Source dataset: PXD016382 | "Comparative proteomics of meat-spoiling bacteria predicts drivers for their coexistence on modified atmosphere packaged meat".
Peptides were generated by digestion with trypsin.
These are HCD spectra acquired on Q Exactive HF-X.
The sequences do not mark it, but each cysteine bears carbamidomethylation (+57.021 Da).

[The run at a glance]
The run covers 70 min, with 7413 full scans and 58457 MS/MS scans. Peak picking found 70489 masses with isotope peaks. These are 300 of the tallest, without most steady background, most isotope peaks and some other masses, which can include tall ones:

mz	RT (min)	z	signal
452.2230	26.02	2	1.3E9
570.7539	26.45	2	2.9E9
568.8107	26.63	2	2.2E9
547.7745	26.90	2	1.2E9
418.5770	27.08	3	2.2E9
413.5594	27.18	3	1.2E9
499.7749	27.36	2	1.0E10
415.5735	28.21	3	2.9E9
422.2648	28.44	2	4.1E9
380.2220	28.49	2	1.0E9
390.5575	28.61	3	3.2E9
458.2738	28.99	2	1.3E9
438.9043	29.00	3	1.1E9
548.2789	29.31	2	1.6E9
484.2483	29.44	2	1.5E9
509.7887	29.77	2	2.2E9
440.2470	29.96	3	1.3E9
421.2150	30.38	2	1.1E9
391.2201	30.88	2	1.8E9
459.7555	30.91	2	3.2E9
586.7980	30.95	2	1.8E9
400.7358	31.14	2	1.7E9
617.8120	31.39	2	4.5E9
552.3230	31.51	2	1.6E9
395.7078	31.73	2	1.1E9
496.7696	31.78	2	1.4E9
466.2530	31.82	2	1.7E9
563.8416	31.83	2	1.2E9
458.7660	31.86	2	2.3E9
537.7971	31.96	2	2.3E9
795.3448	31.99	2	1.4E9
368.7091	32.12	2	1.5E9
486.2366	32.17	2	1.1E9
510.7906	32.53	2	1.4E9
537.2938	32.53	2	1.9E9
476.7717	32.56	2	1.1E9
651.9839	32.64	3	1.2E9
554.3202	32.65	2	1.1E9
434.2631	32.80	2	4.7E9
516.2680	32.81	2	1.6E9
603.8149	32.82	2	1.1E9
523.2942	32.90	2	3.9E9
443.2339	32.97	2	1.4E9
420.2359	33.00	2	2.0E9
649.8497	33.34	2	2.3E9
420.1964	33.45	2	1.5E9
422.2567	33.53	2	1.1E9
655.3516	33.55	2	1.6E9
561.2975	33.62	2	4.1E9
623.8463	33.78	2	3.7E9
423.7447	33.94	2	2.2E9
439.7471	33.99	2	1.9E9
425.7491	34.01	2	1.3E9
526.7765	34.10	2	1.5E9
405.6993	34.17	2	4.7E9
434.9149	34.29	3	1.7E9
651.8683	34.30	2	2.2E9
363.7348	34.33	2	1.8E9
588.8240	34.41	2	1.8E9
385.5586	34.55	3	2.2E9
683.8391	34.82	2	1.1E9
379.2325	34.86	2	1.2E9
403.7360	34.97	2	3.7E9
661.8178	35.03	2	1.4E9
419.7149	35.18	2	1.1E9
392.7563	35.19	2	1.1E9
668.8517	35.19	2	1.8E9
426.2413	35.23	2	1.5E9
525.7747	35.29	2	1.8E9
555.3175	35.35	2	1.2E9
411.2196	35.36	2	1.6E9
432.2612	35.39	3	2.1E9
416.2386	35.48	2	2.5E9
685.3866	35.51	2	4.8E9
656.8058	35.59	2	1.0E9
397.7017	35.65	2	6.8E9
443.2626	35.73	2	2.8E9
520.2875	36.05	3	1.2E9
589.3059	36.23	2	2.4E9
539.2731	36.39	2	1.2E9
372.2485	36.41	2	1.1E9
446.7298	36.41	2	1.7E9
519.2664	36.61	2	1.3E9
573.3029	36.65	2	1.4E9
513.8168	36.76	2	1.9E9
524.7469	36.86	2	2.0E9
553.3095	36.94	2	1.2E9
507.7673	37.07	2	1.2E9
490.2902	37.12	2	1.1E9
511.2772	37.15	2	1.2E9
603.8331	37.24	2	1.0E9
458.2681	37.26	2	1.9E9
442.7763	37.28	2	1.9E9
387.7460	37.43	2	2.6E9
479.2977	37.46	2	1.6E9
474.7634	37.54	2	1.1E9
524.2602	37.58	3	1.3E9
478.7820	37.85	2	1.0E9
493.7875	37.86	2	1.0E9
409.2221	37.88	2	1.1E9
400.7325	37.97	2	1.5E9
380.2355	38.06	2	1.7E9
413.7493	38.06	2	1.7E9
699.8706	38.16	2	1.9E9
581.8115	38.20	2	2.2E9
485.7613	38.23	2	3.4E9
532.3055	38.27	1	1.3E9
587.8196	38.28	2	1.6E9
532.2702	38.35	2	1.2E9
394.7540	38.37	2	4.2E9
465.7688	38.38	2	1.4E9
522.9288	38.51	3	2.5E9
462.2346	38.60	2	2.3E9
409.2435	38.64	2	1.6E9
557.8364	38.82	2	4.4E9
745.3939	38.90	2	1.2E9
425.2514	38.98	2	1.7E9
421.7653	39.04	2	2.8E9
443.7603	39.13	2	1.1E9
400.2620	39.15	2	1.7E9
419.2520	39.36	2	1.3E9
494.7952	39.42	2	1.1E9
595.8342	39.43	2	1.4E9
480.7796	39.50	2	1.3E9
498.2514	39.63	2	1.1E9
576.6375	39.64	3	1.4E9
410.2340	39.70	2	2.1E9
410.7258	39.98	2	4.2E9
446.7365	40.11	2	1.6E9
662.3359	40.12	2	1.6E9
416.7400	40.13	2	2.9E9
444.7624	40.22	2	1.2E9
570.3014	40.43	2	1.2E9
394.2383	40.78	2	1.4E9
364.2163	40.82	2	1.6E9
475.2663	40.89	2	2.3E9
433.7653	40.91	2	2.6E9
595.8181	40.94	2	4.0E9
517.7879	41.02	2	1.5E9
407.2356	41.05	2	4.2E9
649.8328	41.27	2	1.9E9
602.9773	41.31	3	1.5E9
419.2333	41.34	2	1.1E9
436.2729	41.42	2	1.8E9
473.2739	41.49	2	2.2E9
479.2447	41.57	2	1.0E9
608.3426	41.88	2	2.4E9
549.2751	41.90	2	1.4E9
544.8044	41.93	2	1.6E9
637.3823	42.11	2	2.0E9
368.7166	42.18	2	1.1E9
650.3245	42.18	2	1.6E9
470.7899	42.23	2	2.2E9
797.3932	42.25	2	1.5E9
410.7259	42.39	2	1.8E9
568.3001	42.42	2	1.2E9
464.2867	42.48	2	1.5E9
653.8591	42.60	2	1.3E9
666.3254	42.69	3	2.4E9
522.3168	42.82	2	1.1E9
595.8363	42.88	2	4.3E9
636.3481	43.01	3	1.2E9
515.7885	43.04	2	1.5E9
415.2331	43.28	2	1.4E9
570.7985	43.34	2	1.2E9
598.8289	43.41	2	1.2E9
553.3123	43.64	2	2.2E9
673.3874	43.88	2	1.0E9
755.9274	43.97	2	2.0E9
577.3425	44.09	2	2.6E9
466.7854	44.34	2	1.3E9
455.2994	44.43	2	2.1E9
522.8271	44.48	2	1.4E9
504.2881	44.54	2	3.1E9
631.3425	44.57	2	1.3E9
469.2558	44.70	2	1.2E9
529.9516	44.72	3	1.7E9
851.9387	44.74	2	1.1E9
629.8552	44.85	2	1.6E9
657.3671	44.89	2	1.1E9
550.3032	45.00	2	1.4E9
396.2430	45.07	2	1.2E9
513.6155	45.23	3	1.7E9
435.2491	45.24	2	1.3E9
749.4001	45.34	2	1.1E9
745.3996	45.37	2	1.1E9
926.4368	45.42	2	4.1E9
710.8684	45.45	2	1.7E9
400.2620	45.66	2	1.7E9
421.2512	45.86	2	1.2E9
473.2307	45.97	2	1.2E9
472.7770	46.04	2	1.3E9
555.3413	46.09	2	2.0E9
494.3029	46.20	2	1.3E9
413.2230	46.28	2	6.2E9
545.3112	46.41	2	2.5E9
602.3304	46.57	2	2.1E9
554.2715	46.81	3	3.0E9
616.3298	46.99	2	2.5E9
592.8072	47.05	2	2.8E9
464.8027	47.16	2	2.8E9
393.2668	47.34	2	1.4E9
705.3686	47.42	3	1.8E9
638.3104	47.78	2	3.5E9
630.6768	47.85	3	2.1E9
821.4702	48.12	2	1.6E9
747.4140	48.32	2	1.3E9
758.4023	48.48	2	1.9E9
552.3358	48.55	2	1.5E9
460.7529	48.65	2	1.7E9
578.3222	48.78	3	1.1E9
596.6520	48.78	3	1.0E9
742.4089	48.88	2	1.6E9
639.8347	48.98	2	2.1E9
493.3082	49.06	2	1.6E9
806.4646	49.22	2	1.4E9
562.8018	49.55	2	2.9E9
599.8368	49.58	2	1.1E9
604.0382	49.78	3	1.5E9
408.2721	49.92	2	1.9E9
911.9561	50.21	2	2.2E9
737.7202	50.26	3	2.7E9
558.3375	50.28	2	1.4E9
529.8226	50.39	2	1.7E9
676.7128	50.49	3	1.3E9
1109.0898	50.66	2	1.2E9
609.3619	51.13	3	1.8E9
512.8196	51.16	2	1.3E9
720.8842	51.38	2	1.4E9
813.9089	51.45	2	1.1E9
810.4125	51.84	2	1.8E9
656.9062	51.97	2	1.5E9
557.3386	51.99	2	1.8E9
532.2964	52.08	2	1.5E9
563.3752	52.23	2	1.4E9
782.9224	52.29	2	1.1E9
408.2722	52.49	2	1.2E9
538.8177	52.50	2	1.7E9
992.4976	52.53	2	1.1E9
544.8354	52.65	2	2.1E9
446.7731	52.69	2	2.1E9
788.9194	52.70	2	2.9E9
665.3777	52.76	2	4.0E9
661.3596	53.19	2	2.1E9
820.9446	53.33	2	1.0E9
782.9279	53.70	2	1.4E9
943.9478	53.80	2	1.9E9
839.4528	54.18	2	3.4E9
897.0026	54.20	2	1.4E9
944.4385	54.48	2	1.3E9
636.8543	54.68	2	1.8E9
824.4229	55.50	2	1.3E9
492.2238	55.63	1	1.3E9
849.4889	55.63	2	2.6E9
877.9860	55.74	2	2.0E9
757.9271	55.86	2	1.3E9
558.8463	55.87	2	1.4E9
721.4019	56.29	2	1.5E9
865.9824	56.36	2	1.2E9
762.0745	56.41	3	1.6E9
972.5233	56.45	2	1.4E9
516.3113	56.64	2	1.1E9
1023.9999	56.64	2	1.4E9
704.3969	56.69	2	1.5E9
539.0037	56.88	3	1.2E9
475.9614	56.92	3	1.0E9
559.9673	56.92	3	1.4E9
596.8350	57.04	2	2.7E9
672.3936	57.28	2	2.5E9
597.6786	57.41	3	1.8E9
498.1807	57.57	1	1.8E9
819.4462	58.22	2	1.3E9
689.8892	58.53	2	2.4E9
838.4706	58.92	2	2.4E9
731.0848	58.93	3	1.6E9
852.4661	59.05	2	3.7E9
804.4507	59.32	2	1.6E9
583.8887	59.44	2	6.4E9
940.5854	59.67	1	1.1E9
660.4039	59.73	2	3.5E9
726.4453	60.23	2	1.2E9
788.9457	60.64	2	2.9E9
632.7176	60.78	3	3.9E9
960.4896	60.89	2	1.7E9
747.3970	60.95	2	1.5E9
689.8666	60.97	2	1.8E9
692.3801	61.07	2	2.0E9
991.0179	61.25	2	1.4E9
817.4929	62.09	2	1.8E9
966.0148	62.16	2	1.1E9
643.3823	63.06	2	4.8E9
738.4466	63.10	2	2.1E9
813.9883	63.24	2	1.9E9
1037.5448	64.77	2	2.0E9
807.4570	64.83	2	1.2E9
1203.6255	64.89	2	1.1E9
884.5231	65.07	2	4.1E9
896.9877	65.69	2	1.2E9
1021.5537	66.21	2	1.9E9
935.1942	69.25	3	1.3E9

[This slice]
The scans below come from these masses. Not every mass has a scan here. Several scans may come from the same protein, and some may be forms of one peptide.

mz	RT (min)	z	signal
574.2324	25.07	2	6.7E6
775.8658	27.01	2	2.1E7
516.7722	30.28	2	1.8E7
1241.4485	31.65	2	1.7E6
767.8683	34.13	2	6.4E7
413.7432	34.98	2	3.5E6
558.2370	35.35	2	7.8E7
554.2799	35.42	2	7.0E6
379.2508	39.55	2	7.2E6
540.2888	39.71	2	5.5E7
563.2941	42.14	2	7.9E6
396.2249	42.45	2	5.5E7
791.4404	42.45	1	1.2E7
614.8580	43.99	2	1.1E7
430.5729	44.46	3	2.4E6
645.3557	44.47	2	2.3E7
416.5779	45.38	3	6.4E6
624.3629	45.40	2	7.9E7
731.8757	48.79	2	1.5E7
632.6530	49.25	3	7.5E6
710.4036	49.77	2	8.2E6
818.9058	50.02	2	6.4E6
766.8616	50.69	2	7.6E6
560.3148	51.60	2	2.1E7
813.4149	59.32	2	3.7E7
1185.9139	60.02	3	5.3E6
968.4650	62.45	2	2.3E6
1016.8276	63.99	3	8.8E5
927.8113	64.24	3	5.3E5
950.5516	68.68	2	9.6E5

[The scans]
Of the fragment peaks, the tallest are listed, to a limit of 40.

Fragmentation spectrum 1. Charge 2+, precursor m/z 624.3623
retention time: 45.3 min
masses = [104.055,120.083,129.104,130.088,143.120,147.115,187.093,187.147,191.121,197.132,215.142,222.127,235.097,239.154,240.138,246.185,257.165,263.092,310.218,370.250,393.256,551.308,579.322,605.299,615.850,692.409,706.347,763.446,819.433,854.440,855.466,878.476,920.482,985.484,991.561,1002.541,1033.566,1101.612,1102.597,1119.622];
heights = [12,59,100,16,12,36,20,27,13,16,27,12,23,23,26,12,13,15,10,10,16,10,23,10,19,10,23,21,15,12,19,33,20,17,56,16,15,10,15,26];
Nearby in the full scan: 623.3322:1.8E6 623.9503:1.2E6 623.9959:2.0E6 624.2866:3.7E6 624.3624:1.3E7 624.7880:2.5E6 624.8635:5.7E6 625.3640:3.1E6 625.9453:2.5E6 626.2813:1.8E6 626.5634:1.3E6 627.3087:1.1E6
Peak labels: 120.083 imm(F), 129.104 y1-H2O, 130.088 y1-NH3, 147.115 y1, 239.154 b2-H2O, 240.138 b2-NH3, 246.185 y2, 257.165 b2, 370.250 b3, 393.256 y3, 551.308 b10^2, 579.322 y5, 615.850 p-NH3^2, 692.409 y6, 763.446 y7, 855.466 b8, 878.476 y8, 991.561 y9, 1002.541 b9, 1101.612 b10, 1102.597 y10-NH3, 1119.622 y10
Candidates:
* KQIDALGEFVK (prob. 99%)
Protein: Aspartate--tRNA ligase (aspS, A0A1D2K775)
Likely also present: ITLTLTDANTGK, 2+, precursor 624.36. Ions: 215.142 b2, 605.299 y6, 706.347 y7, 819.433 y8, 920.482 y9, 1033.566 y10

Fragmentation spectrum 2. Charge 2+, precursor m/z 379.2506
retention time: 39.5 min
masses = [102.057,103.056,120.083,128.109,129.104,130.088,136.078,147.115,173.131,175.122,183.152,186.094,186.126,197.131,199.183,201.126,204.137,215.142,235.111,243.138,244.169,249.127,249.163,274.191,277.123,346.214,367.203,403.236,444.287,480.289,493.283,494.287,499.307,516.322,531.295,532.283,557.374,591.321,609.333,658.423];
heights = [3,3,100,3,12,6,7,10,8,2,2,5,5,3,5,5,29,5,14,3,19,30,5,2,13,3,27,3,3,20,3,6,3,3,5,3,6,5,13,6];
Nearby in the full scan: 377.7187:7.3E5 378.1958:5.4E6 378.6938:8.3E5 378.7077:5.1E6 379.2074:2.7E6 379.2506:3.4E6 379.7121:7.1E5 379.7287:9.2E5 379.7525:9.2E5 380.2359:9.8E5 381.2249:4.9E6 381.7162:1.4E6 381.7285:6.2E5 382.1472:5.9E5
Peak labels: 129.104 y1-H2O, 130.088 y1-NH3, 147.115 y1, 173.131 a2, 201.126 b2, 244.169 y2, 444.287 y4, 557.374 y5, 658.423 y6
Candidates:
* VTITVPK (prob. 98%)
Protein: DUF4097 domain-containing protein (CNY62_02700, A0A1D2LT64)

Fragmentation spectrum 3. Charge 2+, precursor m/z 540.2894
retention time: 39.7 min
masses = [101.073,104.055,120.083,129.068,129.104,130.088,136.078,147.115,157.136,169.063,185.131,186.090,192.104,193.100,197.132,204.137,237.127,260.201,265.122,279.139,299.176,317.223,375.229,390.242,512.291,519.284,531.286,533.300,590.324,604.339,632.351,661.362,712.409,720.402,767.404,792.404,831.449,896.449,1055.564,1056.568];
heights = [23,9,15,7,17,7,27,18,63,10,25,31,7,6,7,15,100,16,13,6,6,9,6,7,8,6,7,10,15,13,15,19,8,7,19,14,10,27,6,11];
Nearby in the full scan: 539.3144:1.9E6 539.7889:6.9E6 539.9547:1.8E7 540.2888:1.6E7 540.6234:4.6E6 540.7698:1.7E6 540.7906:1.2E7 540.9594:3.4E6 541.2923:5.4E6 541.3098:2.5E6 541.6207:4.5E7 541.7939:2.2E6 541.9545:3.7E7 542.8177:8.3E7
Peak labels: no assignments
Candidates: unknown

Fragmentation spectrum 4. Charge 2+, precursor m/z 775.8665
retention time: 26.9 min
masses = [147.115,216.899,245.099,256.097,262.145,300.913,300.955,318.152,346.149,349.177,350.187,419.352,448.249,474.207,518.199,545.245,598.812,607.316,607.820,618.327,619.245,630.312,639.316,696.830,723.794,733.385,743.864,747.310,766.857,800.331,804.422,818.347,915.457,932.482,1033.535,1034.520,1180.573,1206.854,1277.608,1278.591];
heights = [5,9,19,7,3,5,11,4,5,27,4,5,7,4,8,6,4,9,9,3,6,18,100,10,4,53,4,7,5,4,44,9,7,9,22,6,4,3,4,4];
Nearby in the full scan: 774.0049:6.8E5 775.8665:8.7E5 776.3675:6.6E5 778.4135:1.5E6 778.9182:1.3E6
Peak labels: 147.115 y1, 245.099 PM(+15.99) internal, 256.097 b3-H2O, 262.145 y2, 346.149 PM(+15.99)T internal, 349.177 y3, 448.249 y4, 474.207 PM(+15.99)TQ internal, 518.199 b5, 545.245 PM(+15.99)TQA internal, 607.316 y12-CH4SO^2, 607.820 y12-CH4SO^2 M+1, 619.245 b6, 630.312 y12-H2O^2, 639.316 y12^2, 696.830 y13^2, 733.385 y7, 743.864 p-CH4SO^2, 747.310 b7, 766.857 p-H2O^2, 800.331 b8-H2O, 804.422 y8, 818.347 b8, 915.457 y9-NH3, 932.482 y9, 1033.535 y10, 1180.573 y11
Candidates:
* ASDPM(+15.99)TQAPSTVSDK (prob. 99%)
Protein: Aspartate--tRNA ligase (aspS, A0A1D2K775)

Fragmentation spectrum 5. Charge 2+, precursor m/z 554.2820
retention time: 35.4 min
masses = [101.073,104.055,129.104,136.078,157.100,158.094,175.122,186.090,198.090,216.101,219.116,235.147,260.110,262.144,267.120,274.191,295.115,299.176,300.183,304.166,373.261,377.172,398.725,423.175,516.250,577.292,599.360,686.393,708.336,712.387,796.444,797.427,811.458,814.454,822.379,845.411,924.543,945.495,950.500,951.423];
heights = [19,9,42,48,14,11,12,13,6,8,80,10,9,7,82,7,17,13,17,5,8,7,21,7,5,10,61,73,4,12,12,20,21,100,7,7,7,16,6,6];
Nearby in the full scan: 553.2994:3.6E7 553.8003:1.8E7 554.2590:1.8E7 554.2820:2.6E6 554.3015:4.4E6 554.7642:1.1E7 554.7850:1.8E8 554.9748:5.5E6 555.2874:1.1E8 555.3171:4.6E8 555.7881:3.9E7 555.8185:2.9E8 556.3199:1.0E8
Peak labels: 136.078 imm(Y), 158.094 y1-NH3, 175.122 y1, 235.147 a2, 304.166 y2, 516.250 y4, 845.411 y7
Candidates:
* YVESIPDER (prob. 90%)
Protein: Trehalose operon repressor (treR, A0A1D2K5J6)

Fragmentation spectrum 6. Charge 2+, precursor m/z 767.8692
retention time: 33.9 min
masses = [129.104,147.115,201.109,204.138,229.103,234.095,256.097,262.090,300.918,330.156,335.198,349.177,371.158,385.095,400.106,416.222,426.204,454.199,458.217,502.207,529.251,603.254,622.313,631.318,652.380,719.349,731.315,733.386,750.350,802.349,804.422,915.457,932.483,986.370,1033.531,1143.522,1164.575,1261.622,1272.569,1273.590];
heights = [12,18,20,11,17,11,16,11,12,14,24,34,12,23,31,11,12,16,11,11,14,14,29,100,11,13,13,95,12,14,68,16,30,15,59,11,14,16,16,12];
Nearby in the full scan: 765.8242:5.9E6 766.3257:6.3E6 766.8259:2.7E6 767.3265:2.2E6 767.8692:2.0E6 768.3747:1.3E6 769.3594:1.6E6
Against scan 4, the neutral mass is about 15.99 Da lighter. Shared peaks include scan 4's y1, y3, y7, y8, y9 and y10. Moved by the same mass: scan 4's b5 to 502.207, b6 to 603.254, b7 to 731.315, b8 to 802.349, y11 to 1164.575.
Peak labels: 129.104 y1-H2O, 147.115 y1, 201.109 PM-CO internal, 229.103 PM internal, 256.097 b3-H2O, 330.156 PMT internal, 349.177 y3, 371.158 b4, 458.217 PMTQ internal, 502.207 b5, 529.251 PMTQA internal, 603.254 b6, 622.313 y12-H2O^2, 631.318 y12^2, 731.315 b7, 733.386 y7, 802.349 b8, 804.422 y8, 915.457 y9-NH3, 932.483 y9, 1033.531 y10, 1164.575 y11, 1261.622 y12, 1273.590 b13
Candidates:
* ASDPMTQAPSTVSDK (prob. 99%)
Protein: Aspartate--tRNA ligase (aspS, A0A1D2K775)

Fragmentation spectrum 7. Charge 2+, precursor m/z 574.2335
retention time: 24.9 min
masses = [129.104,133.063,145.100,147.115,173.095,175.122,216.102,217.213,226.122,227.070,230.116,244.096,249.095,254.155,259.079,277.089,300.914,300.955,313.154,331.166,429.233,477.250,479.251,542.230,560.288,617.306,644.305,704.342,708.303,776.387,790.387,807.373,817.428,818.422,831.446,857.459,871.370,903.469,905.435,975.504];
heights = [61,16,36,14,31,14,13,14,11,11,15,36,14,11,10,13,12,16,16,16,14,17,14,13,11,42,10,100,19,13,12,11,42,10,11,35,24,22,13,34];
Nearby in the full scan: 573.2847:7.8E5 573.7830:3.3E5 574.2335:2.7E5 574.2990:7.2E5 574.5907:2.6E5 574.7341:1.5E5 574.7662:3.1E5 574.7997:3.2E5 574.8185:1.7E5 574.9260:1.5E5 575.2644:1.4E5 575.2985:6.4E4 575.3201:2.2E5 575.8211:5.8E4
Peak labels: 175.122 y1, 249.095 a2, 259.079 b2-H2O, 277.089 b2, 708.303 y6, 871.370 y7
Candidates:
* M(+15.99)EYDEAM(+15.99)AR (prob. 90%)
Protein: Aspartate--tRNA ligase (aspS, A0A1D2K775)

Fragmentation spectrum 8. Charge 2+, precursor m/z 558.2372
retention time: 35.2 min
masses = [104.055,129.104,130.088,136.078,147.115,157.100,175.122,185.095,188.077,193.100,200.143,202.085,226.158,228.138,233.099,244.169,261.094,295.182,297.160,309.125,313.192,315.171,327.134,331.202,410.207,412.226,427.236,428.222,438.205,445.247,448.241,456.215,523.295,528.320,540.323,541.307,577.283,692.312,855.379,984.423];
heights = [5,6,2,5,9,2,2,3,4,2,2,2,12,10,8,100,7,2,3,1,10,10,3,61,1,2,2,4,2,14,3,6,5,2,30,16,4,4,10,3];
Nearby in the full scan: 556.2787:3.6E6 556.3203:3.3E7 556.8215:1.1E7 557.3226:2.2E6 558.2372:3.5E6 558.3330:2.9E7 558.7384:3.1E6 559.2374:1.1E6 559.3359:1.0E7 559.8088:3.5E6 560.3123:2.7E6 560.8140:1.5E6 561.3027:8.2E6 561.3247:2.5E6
Peak labels: 104.055 imm(M), 136.078 imm(Y), 175.122 y1, 233.099 a2, 261.094 b2, 448.241 y4, 577.283 y5, 692.312 y6, 855.379 y7, 984.423 y8
Candidates:
* MEYDEAMAR (prob. 90%)
Protein: Aspartate--tRNA ligase (aspS, A0A1D2K775)

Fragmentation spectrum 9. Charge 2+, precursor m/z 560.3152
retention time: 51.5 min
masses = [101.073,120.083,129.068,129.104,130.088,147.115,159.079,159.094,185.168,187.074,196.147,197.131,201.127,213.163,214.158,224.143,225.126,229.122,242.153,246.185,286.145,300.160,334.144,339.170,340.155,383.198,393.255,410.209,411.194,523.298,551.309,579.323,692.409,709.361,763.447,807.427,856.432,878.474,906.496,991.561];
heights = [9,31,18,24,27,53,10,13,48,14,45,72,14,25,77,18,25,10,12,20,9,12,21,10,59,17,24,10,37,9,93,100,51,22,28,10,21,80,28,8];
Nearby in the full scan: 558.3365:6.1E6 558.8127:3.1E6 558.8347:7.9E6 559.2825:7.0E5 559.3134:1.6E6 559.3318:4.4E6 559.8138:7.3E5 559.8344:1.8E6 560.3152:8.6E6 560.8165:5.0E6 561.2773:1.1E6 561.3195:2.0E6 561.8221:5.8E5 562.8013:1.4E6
Against scan 1, the neutral mass is about 128.09 Da lighter. Shared peaks include scan 1's y1, y2, y3, y5, y6, y7, y8 and y9. Shifted by that mass: scan 1's b3 to 242.153 (b2 here).
Peak labels: 101.073 a1, 120.083 imm(F), 129.104 y1-H2O, 130.088 y1-NH3, 147.115 y1, 159.079 DA-CO internal, 187.074 DA internal, 201.127 ID-CO internal, 214.158 a2, 224.143 b2-H2O, 225.126 b2-NH3, 229.122 ID internal, 242.153 b2, 246.185 y2, 300.160 IDA internal, 334.144 GEF internal, 339.170 b3-H2O, 340.155 b3-NH3, 393.255 y3, 410.209 b4-H2O, 411.194 b4-NH3, 523.298 b5-H2O, 551.309 p-H2O^2, 579.323 y5, 692.409 y6, 709.361 b7-H2O, 763.447 y7, 856.432 b8-H2O, 878.474 y8, 991.561 y9
Candidates:
* QIDALGEFVK (prob. 99%)
Protein: Aspartate--tRNA ligase (aspS, A0A1D2K775)

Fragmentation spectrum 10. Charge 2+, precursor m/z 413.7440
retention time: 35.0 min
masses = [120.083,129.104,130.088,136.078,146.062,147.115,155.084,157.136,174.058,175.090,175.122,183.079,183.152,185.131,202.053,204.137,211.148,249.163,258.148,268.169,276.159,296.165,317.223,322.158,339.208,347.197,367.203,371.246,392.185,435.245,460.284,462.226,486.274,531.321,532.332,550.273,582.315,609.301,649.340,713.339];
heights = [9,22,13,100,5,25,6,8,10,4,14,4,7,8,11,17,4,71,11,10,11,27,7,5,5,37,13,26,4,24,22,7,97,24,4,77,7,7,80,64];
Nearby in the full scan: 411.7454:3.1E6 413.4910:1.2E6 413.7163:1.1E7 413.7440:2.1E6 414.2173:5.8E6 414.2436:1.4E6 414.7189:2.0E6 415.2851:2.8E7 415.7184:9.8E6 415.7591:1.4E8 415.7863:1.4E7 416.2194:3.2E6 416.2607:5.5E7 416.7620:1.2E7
Peak labels: 129.104 y1-H2O, 130.088 y1-NH3, 147.115 y1, 155.084 a2, 183.079 b2, 258.148 y2-H2O, 268.169 a3, 276.159 y2, 296.165 b3, 339.208 a4, 347.197 y3, 367.203 b4, 460.284 y4, 531.321 y5
Candidates:
* (-18.01)-EALAIAEK (prob. 75%)
Protein: Aspartate--tRNA ligase (aspS, A0A1D2K775), if the peptide is right

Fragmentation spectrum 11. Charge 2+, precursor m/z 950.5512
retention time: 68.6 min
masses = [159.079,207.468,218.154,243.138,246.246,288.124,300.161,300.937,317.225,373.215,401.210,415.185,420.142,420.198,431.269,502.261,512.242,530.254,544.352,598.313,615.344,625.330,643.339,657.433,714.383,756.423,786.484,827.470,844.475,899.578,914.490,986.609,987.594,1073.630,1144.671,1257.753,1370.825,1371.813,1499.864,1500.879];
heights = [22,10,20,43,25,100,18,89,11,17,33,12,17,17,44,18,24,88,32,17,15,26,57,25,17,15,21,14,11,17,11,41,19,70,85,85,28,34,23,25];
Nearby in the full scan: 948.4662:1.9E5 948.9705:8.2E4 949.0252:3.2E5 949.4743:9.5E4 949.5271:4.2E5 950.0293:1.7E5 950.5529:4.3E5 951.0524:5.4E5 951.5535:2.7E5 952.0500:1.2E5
Peak labels: 159.079 b2, 218.154 y2, 243.138 EI internal, 288.124 b3, 300.161 GEI internal, 317.225 y3, 373.215 a4, 401.210 b4, 431.269 y4, 502.261 a5, 512.242 b5-H2O, 530.254 b5, 544.352 y5, 615.344 a6, 625.330 b6-H2O, 643.339 b6, 657.433 y6, 756.423 b7, 786.484 y7, 827.470 b8, 899.578 y8, 914.490 b9, 986.609 y9, 1073.630 y10, 1144.671 y11, 1257.753 y12, 1370.825 y13, 1499.864 y14, 1500.879 y14 M+1
Candidates:
* TGEIEILASSIEILNVAK (prob. 99%)
Protein: Aspartate--tRNA ligase (aspS, A0A1D2K775)

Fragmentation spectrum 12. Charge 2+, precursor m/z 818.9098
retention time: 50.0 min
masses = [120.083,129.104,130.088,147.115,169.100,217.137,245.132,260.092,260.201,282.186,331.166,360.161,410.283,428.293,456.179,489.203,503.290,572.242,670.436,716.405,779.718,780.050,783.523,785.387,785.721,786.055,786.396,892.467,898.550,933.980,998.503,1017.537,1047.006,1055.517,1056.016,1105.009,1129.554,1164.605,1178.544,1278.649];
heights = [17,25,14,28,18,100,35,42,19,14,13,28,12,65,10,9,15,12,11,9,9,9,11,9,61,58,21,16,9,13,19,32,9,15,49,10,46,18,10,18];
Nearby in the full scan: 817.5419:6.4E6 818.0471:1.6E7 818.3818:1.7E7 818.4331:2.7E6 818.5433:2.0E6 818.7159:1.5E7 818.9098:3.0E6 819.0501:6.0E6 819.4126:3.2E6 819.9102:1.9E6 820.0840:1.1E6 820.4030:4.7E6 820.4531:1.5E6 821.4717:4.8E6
Peak labels: 120.083 imm(F), 129.104 y1-H2O, 130.088 y1-NH3, 147.115 y1, 260.092 b3, 260.201 y2, 456.179 b5-NH3, 503.290 y5, 716.405 y7, 1017.537 y10, 1164.605 y11, 1278.649 y12
Candidates:
* SGDVNFSDVNVAGDLK (prob. 99%)
Protein: DUF4097 domain-containing protein (CNY62_02700, A0A1D2LT64)

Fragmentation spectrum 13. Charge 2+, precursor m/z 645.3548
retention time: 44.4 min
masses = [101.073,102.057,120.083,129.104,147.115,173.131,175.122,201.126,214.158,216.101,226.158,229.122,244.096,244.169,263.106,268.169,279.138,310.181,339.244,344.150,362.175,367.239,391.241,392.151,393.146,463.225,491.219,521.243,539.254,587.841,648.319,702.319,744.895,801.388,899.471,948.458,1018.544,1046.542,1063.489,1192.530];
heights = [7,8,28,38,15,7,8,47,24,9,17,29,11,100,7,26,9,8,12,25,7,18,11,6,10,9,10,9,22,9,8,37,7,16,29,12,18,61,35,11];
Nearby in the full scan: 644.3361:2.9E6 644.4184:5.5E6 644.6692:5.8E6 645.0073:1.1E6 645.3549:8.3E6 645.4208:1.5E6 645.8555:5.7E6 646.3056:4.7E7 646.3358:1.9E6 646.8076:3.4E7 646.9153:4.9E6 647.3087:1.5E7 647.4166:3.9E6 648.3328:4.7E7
Peak labels: 120.083 imm(F), 129.104 y1-H2O, 147.115 y1, 226.158 y2-H2O, 244.169 y2, 391.241 y3, 587.841 y10^2, 899.471 b8, 1018.544 a9, 1046.542 b9
Candidates:
* DNIRDTIAFPK (prob. 90%)
Protein: Aspartate--tRNA ligase (aspS, A0A1D2K775)
Likely also present: VEDFVYGGDKY, 2+, precursor 646.31. Ions: 229.122 b2, 310.181 y2, 344.150 b3, 491.219 b4, 539.254 y5, 702.319 y6, 801.388 y7, 948.458 y8, 1063.489 y9, 1192.530 y10

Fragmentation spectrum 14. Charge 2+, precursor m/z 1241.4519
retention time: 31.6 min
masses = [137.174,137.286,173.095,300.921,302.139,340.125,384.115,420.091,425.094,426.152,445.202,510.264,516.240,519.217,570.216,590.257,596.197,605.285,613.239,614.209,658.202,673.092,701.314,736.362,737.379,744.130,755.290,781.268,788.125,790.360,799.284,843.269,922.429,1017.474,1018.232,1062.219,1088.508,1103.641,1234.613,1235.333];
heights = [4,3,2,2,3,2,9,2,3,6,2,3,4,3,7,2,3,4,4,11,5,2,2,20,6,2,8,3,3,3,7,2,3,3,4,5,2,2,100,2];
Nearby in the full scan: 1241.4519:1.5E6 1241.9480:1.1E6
Peak labels: no assignments
Candidates: no peptide assigned

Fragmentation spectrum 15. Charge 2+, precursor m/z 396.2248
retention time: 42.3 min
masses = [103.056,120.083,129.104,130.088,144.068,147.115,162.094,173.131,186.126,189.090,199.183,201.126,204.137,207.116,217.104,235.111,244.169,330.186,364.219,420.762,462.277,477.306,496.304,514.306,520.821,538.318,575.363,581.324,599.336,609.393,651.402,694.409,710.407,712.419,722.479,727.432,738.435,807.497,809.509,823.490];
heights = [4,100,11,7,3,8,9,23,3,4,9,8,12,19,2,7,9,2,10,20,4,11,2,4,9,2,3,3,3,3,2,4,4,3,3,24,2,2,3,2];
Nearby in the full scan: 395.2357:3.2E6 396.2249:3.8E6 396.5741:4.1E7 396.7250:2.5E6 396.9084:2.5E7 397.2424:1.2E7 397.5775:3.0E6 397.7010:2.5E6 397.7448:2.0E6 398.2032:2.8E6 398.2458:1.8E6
Peak labels: 120.083 imm(F), 130.088 y1-NH3, 147.115 y1, 189.090 a2, 244.169 y2, 330.186 y6-NH3^2, 462.277 y4, 575.363 y5
Candidates:
* DTIAFPK (prob. 90%)
Protein: Aspartate--tRNA ligase (aspS, A0A1D2K775)

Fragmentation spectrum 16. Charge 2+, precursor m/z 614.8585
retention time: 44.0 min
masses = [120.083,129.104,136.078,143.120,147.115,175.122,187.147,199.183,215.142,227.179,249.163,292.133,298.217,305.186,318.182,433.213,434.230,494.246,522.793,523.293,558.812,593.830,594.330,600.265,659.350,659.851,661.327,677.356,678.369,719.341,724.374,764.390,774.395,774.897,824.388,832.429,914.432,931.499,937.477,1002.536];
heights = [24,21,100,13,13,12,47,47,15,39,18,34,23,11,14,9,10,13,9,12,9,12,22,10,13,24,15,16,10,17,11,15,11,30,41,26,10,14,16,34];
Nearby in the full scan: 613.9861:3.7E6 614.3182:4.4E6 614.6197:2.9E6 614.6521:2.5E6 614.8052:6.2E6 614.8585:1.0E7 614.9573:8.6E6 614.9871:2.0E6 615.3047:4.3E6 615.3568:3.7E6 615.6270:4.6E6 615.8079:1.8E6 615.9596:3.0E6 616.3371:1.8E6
Peak labels: 129.104 y1-H2O, 147.115 y1, 199.183 a2, 227.179 b2, 298.217 b3, 719.341 y7, 832.429 y8, 931.499 y9, 1002.536 y10
Candidates:
* ILAVLNNAGDTK (prob. 90%)
Protein: DUF4097 domain-containing protein (CNY62_02700, A0A1D2LT64)
Likely also present: GAYLYDIDGNK, 2+, precursor 614.81. Ions: 292.133 b3, 318.182 y3, 433.213 y4, 661.327 y6, 824.388 y7, 937.477 y8

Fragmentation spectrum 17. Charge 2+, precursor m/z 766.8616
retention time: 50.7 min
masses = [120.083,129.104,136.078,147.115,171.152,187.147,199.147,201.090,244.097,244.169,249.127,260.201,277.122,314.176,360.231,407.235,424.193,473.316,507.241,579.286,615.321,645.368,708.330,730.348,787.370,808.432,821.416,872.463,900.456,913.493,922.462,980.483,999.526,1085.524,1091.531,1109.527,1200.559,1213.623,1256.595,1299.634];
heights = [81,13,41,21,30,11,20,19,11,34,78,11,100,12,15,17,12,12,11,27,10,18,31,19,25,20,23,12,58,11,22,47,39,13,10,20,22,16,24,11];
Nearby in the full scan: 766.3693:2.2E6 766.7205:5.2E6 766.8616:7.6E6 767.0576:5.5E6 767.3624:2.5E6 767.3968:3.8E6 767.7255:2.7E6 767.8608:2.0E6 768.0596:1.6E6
Peak labels: 120.083 imm(F), 129.104 y1-H2O, 136.078 imm(Y), 147.115 y1, 249.127 a2, 277.122 b2, 360.231 y3, 424.193 b3, 473.316 y4, 645.368 y6, 808.432 y7, 980.483 y9, 1109.527 y10, 1256.595 y11
Candidates:
* FEFEGDYGDINVK (prob. 99%)
Protein: DUF4097 domain-containing protein (CNY62_02700, A0A1D2LT64)

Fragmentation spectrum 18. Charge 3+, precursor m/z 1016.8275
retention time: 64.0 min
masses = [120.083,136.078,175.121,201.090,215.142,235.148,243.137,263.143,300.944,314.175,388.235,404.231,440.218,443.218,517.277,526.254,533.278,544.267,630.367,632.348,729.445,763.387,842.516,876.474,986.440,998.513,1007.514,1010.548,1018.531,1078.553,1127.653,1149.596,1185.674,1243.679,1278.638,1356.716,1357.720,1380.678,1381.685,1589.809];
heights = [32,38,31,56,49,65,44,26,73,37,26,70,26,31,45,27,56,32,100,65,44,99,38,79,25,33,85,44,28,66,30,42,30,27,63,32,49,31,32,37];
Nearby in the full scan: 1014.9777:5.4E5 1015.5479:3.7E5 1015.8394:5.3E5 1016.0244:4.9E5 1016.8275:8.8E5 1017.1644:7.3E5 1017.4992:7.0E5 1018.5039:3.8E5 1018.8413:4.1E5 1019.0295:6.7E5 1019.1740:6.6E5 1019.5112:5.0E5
Peak labels: no assignments
Candidates: no reliable match

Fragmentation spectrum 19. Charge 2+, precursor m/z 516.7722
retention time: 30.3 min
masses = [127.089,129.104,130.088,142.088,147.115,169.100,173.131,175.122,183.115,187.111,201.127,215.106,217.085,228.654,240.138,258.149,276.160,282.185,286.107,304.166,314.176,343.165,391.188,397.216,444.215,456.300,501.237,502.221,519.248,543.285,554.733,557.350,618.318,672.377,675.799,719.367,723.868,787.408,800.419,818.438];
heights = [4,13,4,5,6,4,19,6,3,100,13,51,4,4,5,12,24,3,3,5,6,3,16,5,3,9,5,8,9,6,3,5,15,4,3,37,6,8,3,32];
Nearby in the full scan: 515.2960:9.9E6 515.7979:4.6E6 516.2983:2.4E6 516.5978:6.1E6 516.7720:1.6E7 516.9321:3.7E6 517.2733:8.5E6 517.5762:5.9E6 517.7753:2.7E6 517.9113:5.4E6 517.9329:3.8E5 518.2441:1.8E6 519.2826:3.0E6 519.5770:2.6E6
Peak labels: no assignments
Candidates: not identified

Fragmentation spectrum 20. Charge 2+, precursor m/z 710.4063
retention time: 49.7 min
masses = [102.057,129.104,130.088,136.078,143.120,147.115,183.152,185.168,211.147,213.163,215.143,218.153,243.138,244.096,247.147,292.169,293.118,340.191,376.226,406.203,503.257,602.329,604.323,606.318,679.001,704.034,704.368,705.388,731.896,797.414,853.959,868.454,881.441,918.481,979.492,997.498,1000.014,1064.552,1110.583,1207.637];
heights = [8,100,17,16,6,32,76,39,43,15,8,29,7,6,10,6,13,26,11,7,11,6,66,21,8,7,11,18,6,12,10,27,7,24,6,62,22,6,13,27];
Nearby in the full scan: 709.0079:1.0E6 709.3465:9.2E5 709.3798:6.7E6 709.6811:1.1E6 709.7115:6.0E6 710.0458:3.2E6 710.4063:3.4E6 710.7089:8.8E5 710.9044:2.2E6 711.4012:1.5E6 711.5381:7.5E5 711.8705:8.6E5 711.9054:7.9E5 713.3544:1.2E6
Peak labels: 102.057 imm(E), 129.104 y1-H2O, 130.088 y1-NH3, 136.078 imm(Y), 147.115 y1, 183.152 PI-CO internal, 185.168 a2, 211.147 PI internal, 213.163 b2, 215.143 IE-CO internal, 243.138 IE internal, 293.118 EY internal, 340.191 PIE internal, 376.226 y3, 406.203 IEY internal, 503.257 PIEY internal, 602.329 PIEYV internal, 604.323 y10^2, 606.318 y5, 705.388 y6, 868.454 y7, 979.492 y8-H2O, 997.498 y8, 1110.583 y9, 1207.637 y10
Candidates:
* LVPIEYVTETQK (prob. 90%)
Protein: DUF4097 domain-containing protein (CNY62_02700, A0A1D2LT64)

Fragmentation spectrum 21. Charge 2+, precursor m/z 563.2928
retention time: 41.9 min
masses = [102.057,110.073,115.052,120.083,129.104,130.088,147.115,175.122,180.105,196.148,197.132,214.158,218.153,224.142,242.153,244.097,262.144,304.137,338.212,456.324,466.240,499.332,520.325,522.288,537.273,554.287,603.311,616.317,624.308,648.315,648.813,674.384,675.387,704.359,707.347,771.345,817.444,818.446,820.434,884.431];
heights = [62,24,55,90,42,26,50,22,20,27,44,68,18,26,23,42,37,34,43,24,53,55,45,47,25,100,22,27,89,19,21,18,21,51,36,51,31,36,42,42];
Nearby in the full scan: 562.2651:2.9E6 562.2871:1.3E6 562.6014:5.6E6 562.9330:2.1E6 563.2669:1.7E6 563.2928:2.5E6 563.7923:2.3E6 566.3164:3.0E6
Peak labels: 120.083 imm(F), 129.104 y1-H2O, 130.088 y1-NH3, 147.115 y1, 214.158 a2, 224.142 b2-H2O, 242.153 b2, 262.144 y2, 338.212 b3-NH3, 466.240 y4, 537.273 y5, 554.287 p-H2O^2, 624.308 y6, 707.347 y7-CH4SO, 771.345 y7, 820.434 y8-CH4SO, 884.431 y8
Candidates:
* QLLM(+15.99)SAGFDK (prob. 99%)
Protein: Aspartate--tRNA ligase (aspS, A0A1D2K775)
Likely also present: GGEFGCM(+15.99)IITHYQR, 3+, precursor 562.27. Ions: 115.052 b2, 175.122 y1, 244.097 b3, 603.311 y4, 704.359 y5, 817.444 y6

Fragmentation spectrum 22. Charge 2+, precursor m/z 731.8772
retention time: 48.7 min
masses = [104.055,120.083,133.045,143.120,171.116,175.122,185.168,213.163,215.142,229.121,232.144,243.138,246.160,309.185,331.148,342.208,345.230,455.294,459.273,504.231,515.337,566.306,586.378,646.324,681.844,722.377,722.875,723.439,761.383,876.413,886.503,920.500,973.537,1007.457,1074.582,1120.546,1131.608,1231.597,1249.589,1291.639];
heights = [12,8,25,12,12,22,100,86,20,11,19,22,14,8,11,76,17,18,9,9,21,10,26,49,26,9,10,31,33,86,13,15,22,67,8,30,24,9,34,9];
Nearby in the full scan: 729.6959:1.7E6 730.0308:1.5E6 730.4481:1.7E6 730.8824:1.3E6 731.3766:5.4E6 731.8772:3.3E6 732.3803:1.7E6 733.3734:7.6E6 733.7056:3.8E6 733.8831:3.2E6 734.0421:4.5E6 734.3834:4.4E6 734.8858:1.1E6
Peak labels: no assignments
Candidates: none found

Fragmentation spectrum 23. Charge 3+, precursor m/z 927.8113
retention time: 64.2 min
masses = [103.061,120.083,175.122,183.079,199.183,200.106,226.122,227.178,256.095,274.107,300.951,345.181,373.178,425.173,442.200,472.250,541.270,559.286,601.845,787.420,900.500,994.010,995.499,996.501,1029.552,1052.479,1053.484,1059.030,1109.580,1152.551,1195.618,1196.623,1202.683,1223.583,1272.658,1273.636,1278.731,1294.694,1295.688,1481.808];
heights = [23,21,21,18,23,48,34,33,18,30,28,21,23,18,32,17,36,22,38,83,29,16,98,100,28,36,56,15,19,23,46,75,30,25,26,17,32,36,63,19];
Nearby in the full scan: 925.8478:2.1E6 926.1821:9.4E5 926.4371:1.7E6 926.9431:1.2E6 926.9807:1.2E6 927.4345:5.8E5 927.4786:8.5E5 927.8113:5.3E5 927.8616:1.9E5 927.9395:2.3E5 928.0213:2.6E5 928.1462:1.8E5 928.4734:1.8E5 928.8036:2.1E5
Peak labels: 120.083 imm(F), 175.122 y1, 183.079 b2-NH3, 200.106 b2, 601.845 y12^2, 1059.030 y20^2, 1202.683 y12
Candidates:
* AQFGFLMDAFEYGTPPHGGIALGLDR isolated at M+1 (prob. 60%)
Protein: Aspartate--tRNA ligase (aspS, A0A1D2K775), if the peptide is right

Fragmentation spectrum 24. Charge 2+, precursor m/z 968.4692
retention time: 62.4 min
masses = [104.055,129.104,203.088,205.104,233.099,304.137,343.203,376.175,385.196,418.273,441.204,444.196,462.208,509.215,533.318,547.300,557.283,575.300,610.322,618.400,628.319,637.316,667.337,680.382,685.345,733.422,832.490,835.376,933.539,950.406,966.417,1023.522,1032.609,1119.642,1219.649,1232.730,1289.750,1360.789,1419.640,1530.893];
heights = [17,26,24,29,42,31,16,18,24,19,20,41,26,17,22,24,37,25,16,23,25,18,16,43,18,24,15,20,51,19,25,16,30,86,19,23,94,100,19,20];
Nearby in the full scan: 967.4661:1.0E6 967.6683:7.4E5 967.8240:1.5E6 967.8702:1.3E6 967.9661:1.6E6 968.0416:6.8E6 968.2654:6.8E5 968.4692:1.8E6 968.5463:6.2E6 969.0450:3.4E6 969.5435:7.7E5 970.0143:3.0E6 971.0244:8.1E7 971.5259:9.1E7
Peak labels: no assignments
Candidates: not identified

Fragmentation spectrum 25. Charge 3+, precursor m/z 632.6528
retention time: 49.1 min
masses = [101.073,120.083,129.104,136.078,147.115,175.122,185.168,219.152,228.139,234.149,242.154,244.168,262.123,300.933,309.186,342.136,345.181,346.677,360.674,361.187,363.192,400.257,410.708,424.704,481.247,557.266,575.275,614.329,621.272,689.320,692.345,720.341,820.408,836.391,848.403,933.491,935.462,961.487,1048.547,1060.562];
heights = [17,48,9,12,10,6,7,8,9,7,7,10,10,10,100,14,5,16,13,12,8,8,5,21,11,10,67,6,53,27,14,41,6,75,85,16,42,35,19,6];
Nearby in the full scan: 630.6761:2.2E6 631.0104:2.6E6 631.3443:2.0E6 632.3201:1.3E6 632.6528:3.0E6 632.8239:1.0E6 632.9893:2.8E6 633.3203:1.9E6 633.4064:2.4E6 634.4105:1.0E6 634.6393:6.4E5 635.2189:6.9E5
Peak labels: 101.073 imm(Q), 120.083 imm(F), 129.104 y1-H2O, 136.078 imm(Y), 147.115 y1, 228.139 VQ internal, 234.149 y2, 242.154 QI internal, 262.123 FN internal, 342.136 PDE internal, 345.181 y3-H2O, 360.674 b6^2, 363.192 y3, 424.704 b7^2, 481.247 b8^2, 557.266 y5-H2O, 575.275 y5, 621.272 b5, 689.320 y6, 692.345 a6, 720.341 b6, 820.408 a7, 836.391 y7, 848.403 b7, 933.491 a8, 935.462 y8, 961.487 b8, 1048.547 y9, 1060.562 b9
Candidates:
* DREGYVQIVFNPDESK (prob. 99%)
Protein: Aspartate--tRNA ligase (aspS, A0A1D2K775)

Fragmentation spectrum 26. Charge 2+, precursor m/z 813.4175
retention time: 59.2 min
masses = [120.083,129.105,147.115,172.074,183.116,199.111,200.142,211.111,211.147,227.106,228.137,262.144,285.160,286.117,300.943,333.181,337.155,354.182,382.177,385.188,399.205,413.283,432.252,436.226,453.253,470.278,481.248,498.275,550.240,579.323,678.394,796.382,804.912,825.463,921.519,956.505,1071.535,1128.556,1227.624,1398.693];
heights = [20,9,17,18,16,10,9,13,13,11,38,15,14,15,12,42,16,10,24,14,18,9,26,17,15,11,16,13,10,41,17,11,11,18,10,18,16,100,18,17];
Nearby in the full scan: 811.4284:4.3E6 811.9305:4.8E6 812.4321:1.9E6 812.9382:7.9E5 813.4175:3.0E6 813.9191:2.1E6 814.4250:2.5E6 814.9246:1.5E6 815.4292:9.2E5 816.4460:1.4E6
Peak labels: 120.083 imm(F), 129.105 y1-H2O, 147.115 y1, 172.074 NG internal, 200.142 a2, 211.111 b2-NH3, 228.137 b2, 262.144 y2, 285.160 b3, 286.117 NGN internal, 333.181 y3, 382.177 b4-NH3, 385.188 NGNV internal, 399.205 b4, 432.252 y4, 470.278 a5, 481.248 b5-NH3, 498.275 b5, 579.323 y5, 678.394 y6, 825.463 y7, 956.505 y8, 1071.535 y9, 1128.556 y10, 1227.624 y11, 1398.693 y13
Candidates:
* LNGNVGDMFVFVADK (prob. 99%)
Protein: Aspartate--tRNA ligase (aspS, A0A1D2K775)

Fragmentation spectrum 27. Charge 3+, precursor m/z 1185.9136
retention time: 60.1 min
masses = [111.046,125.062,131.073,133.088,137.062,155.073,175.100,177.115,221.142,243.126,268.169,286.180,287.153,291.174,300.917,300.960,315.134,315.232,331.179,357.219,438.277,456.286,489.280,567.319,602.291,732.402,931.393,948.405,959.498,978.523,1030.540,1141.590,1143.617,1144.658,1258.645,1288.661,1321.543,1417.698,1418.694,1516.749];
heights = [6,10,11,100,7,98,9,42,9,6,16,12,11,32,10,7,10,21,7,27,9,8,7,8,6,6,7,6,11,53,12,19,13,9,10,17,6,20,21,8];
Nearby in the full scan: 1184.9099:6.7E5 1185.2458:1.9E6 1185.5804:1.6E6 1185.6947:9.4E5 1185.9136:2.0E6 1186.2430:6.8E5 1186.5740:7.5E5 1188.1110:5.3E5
Peak labels: no assignments
Candidates: unknown

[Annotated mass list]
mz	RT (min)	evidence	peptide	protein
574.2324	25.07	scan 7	M(+15.99)EYDEAM(+15.99)AR	aspS
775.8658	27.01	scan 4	ASDPM(+15.99)TQAPSTVSDK	aspS
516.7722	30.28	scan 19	no label	-
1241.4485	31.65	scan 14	no label	-
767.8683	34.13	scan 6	ASDPMTQAPSTVSDK	aspS
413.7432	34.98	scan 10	(-18.01)-EALAIAEK (uncertain)	aspS, if the peptide is right
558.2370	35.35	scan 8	MEYDEAMAR	aspS
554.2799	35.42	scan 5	YVESIPDER	treR
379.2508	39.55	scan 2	VTITVPK	DUF4097 domain-containing protein (A0A1D2LT64)
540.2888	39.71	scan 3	no label	-
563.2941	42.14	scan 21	QLLM(+15.99)SAGFDK	aspS
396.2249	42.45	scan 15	DTIAFPK	aspS
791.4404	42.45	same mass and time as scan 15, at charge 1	DTIAFPK	aspS
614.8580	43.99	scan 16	ILAVLNNAGDTK	DUF4097 domain-containing protein (A0A1D2LT64)
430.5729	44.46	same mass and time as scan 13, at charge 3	DNIRDTIAFPK	aspS
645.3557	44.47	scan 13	DNIRDTIAFPK	aspS
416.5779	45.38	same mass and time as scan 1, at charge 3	KQIDALGEFVK	aspS
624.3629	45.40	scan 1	KQIDALGEFVK	aspS
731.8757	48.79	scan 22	no label	-
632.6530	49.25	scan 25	DREGYVQIVFNPDESK	aspS
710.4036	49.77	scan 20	LVPIEYVTETQK	DUF4097 domain-containing protein (A0A1D2LT64)
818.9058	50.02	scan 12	SGDVNFSDVNVAGDLK	DUF4097 domain-containing protein (A0A1D2LT64)
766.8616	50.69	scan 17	FEFEGDYGDINVK	DUF4097 domain-containing protein (A0A1D2LT64)
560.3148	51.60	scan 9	QIDALGEFVK	aspS
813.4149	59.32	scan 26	LNGNVGDMFVFVADK	aspS
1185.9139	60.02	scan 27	no label	-
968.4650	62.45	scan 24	no label	-
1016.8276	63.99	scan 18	no label	-
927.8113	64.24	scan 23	AQFGFLMDAFEYGTPPHGGIALGLDR isolated at M+1 (uncertain)	aspS, if the peptide is right
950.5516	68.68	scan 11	TGEIEILASSIEILNVAK	aspS

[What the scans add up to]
- Scans 1, 4, 6, 7, 8, 9, 11, 13, 15, 21, 25 and 26: 10 peptides of Aspartate--tRNA ligase (aspS, A0A1D2K775). These scans cover residues 42-57, 92-109, 204-213, 276-284, 338-348, 385-399, 548-558 and 562-576 of its 590 residues. Scans 10 and 23 may belong here too.
- Scans 2, 12, 16, 17 and 20: 5 peptides of DUF4097 domain-containing protein (CNY62_02700, A0A1D2LT64). These scans cover residues 38-49, 116-122, 154-169, 186-197 and 206-218 of its 312 residues.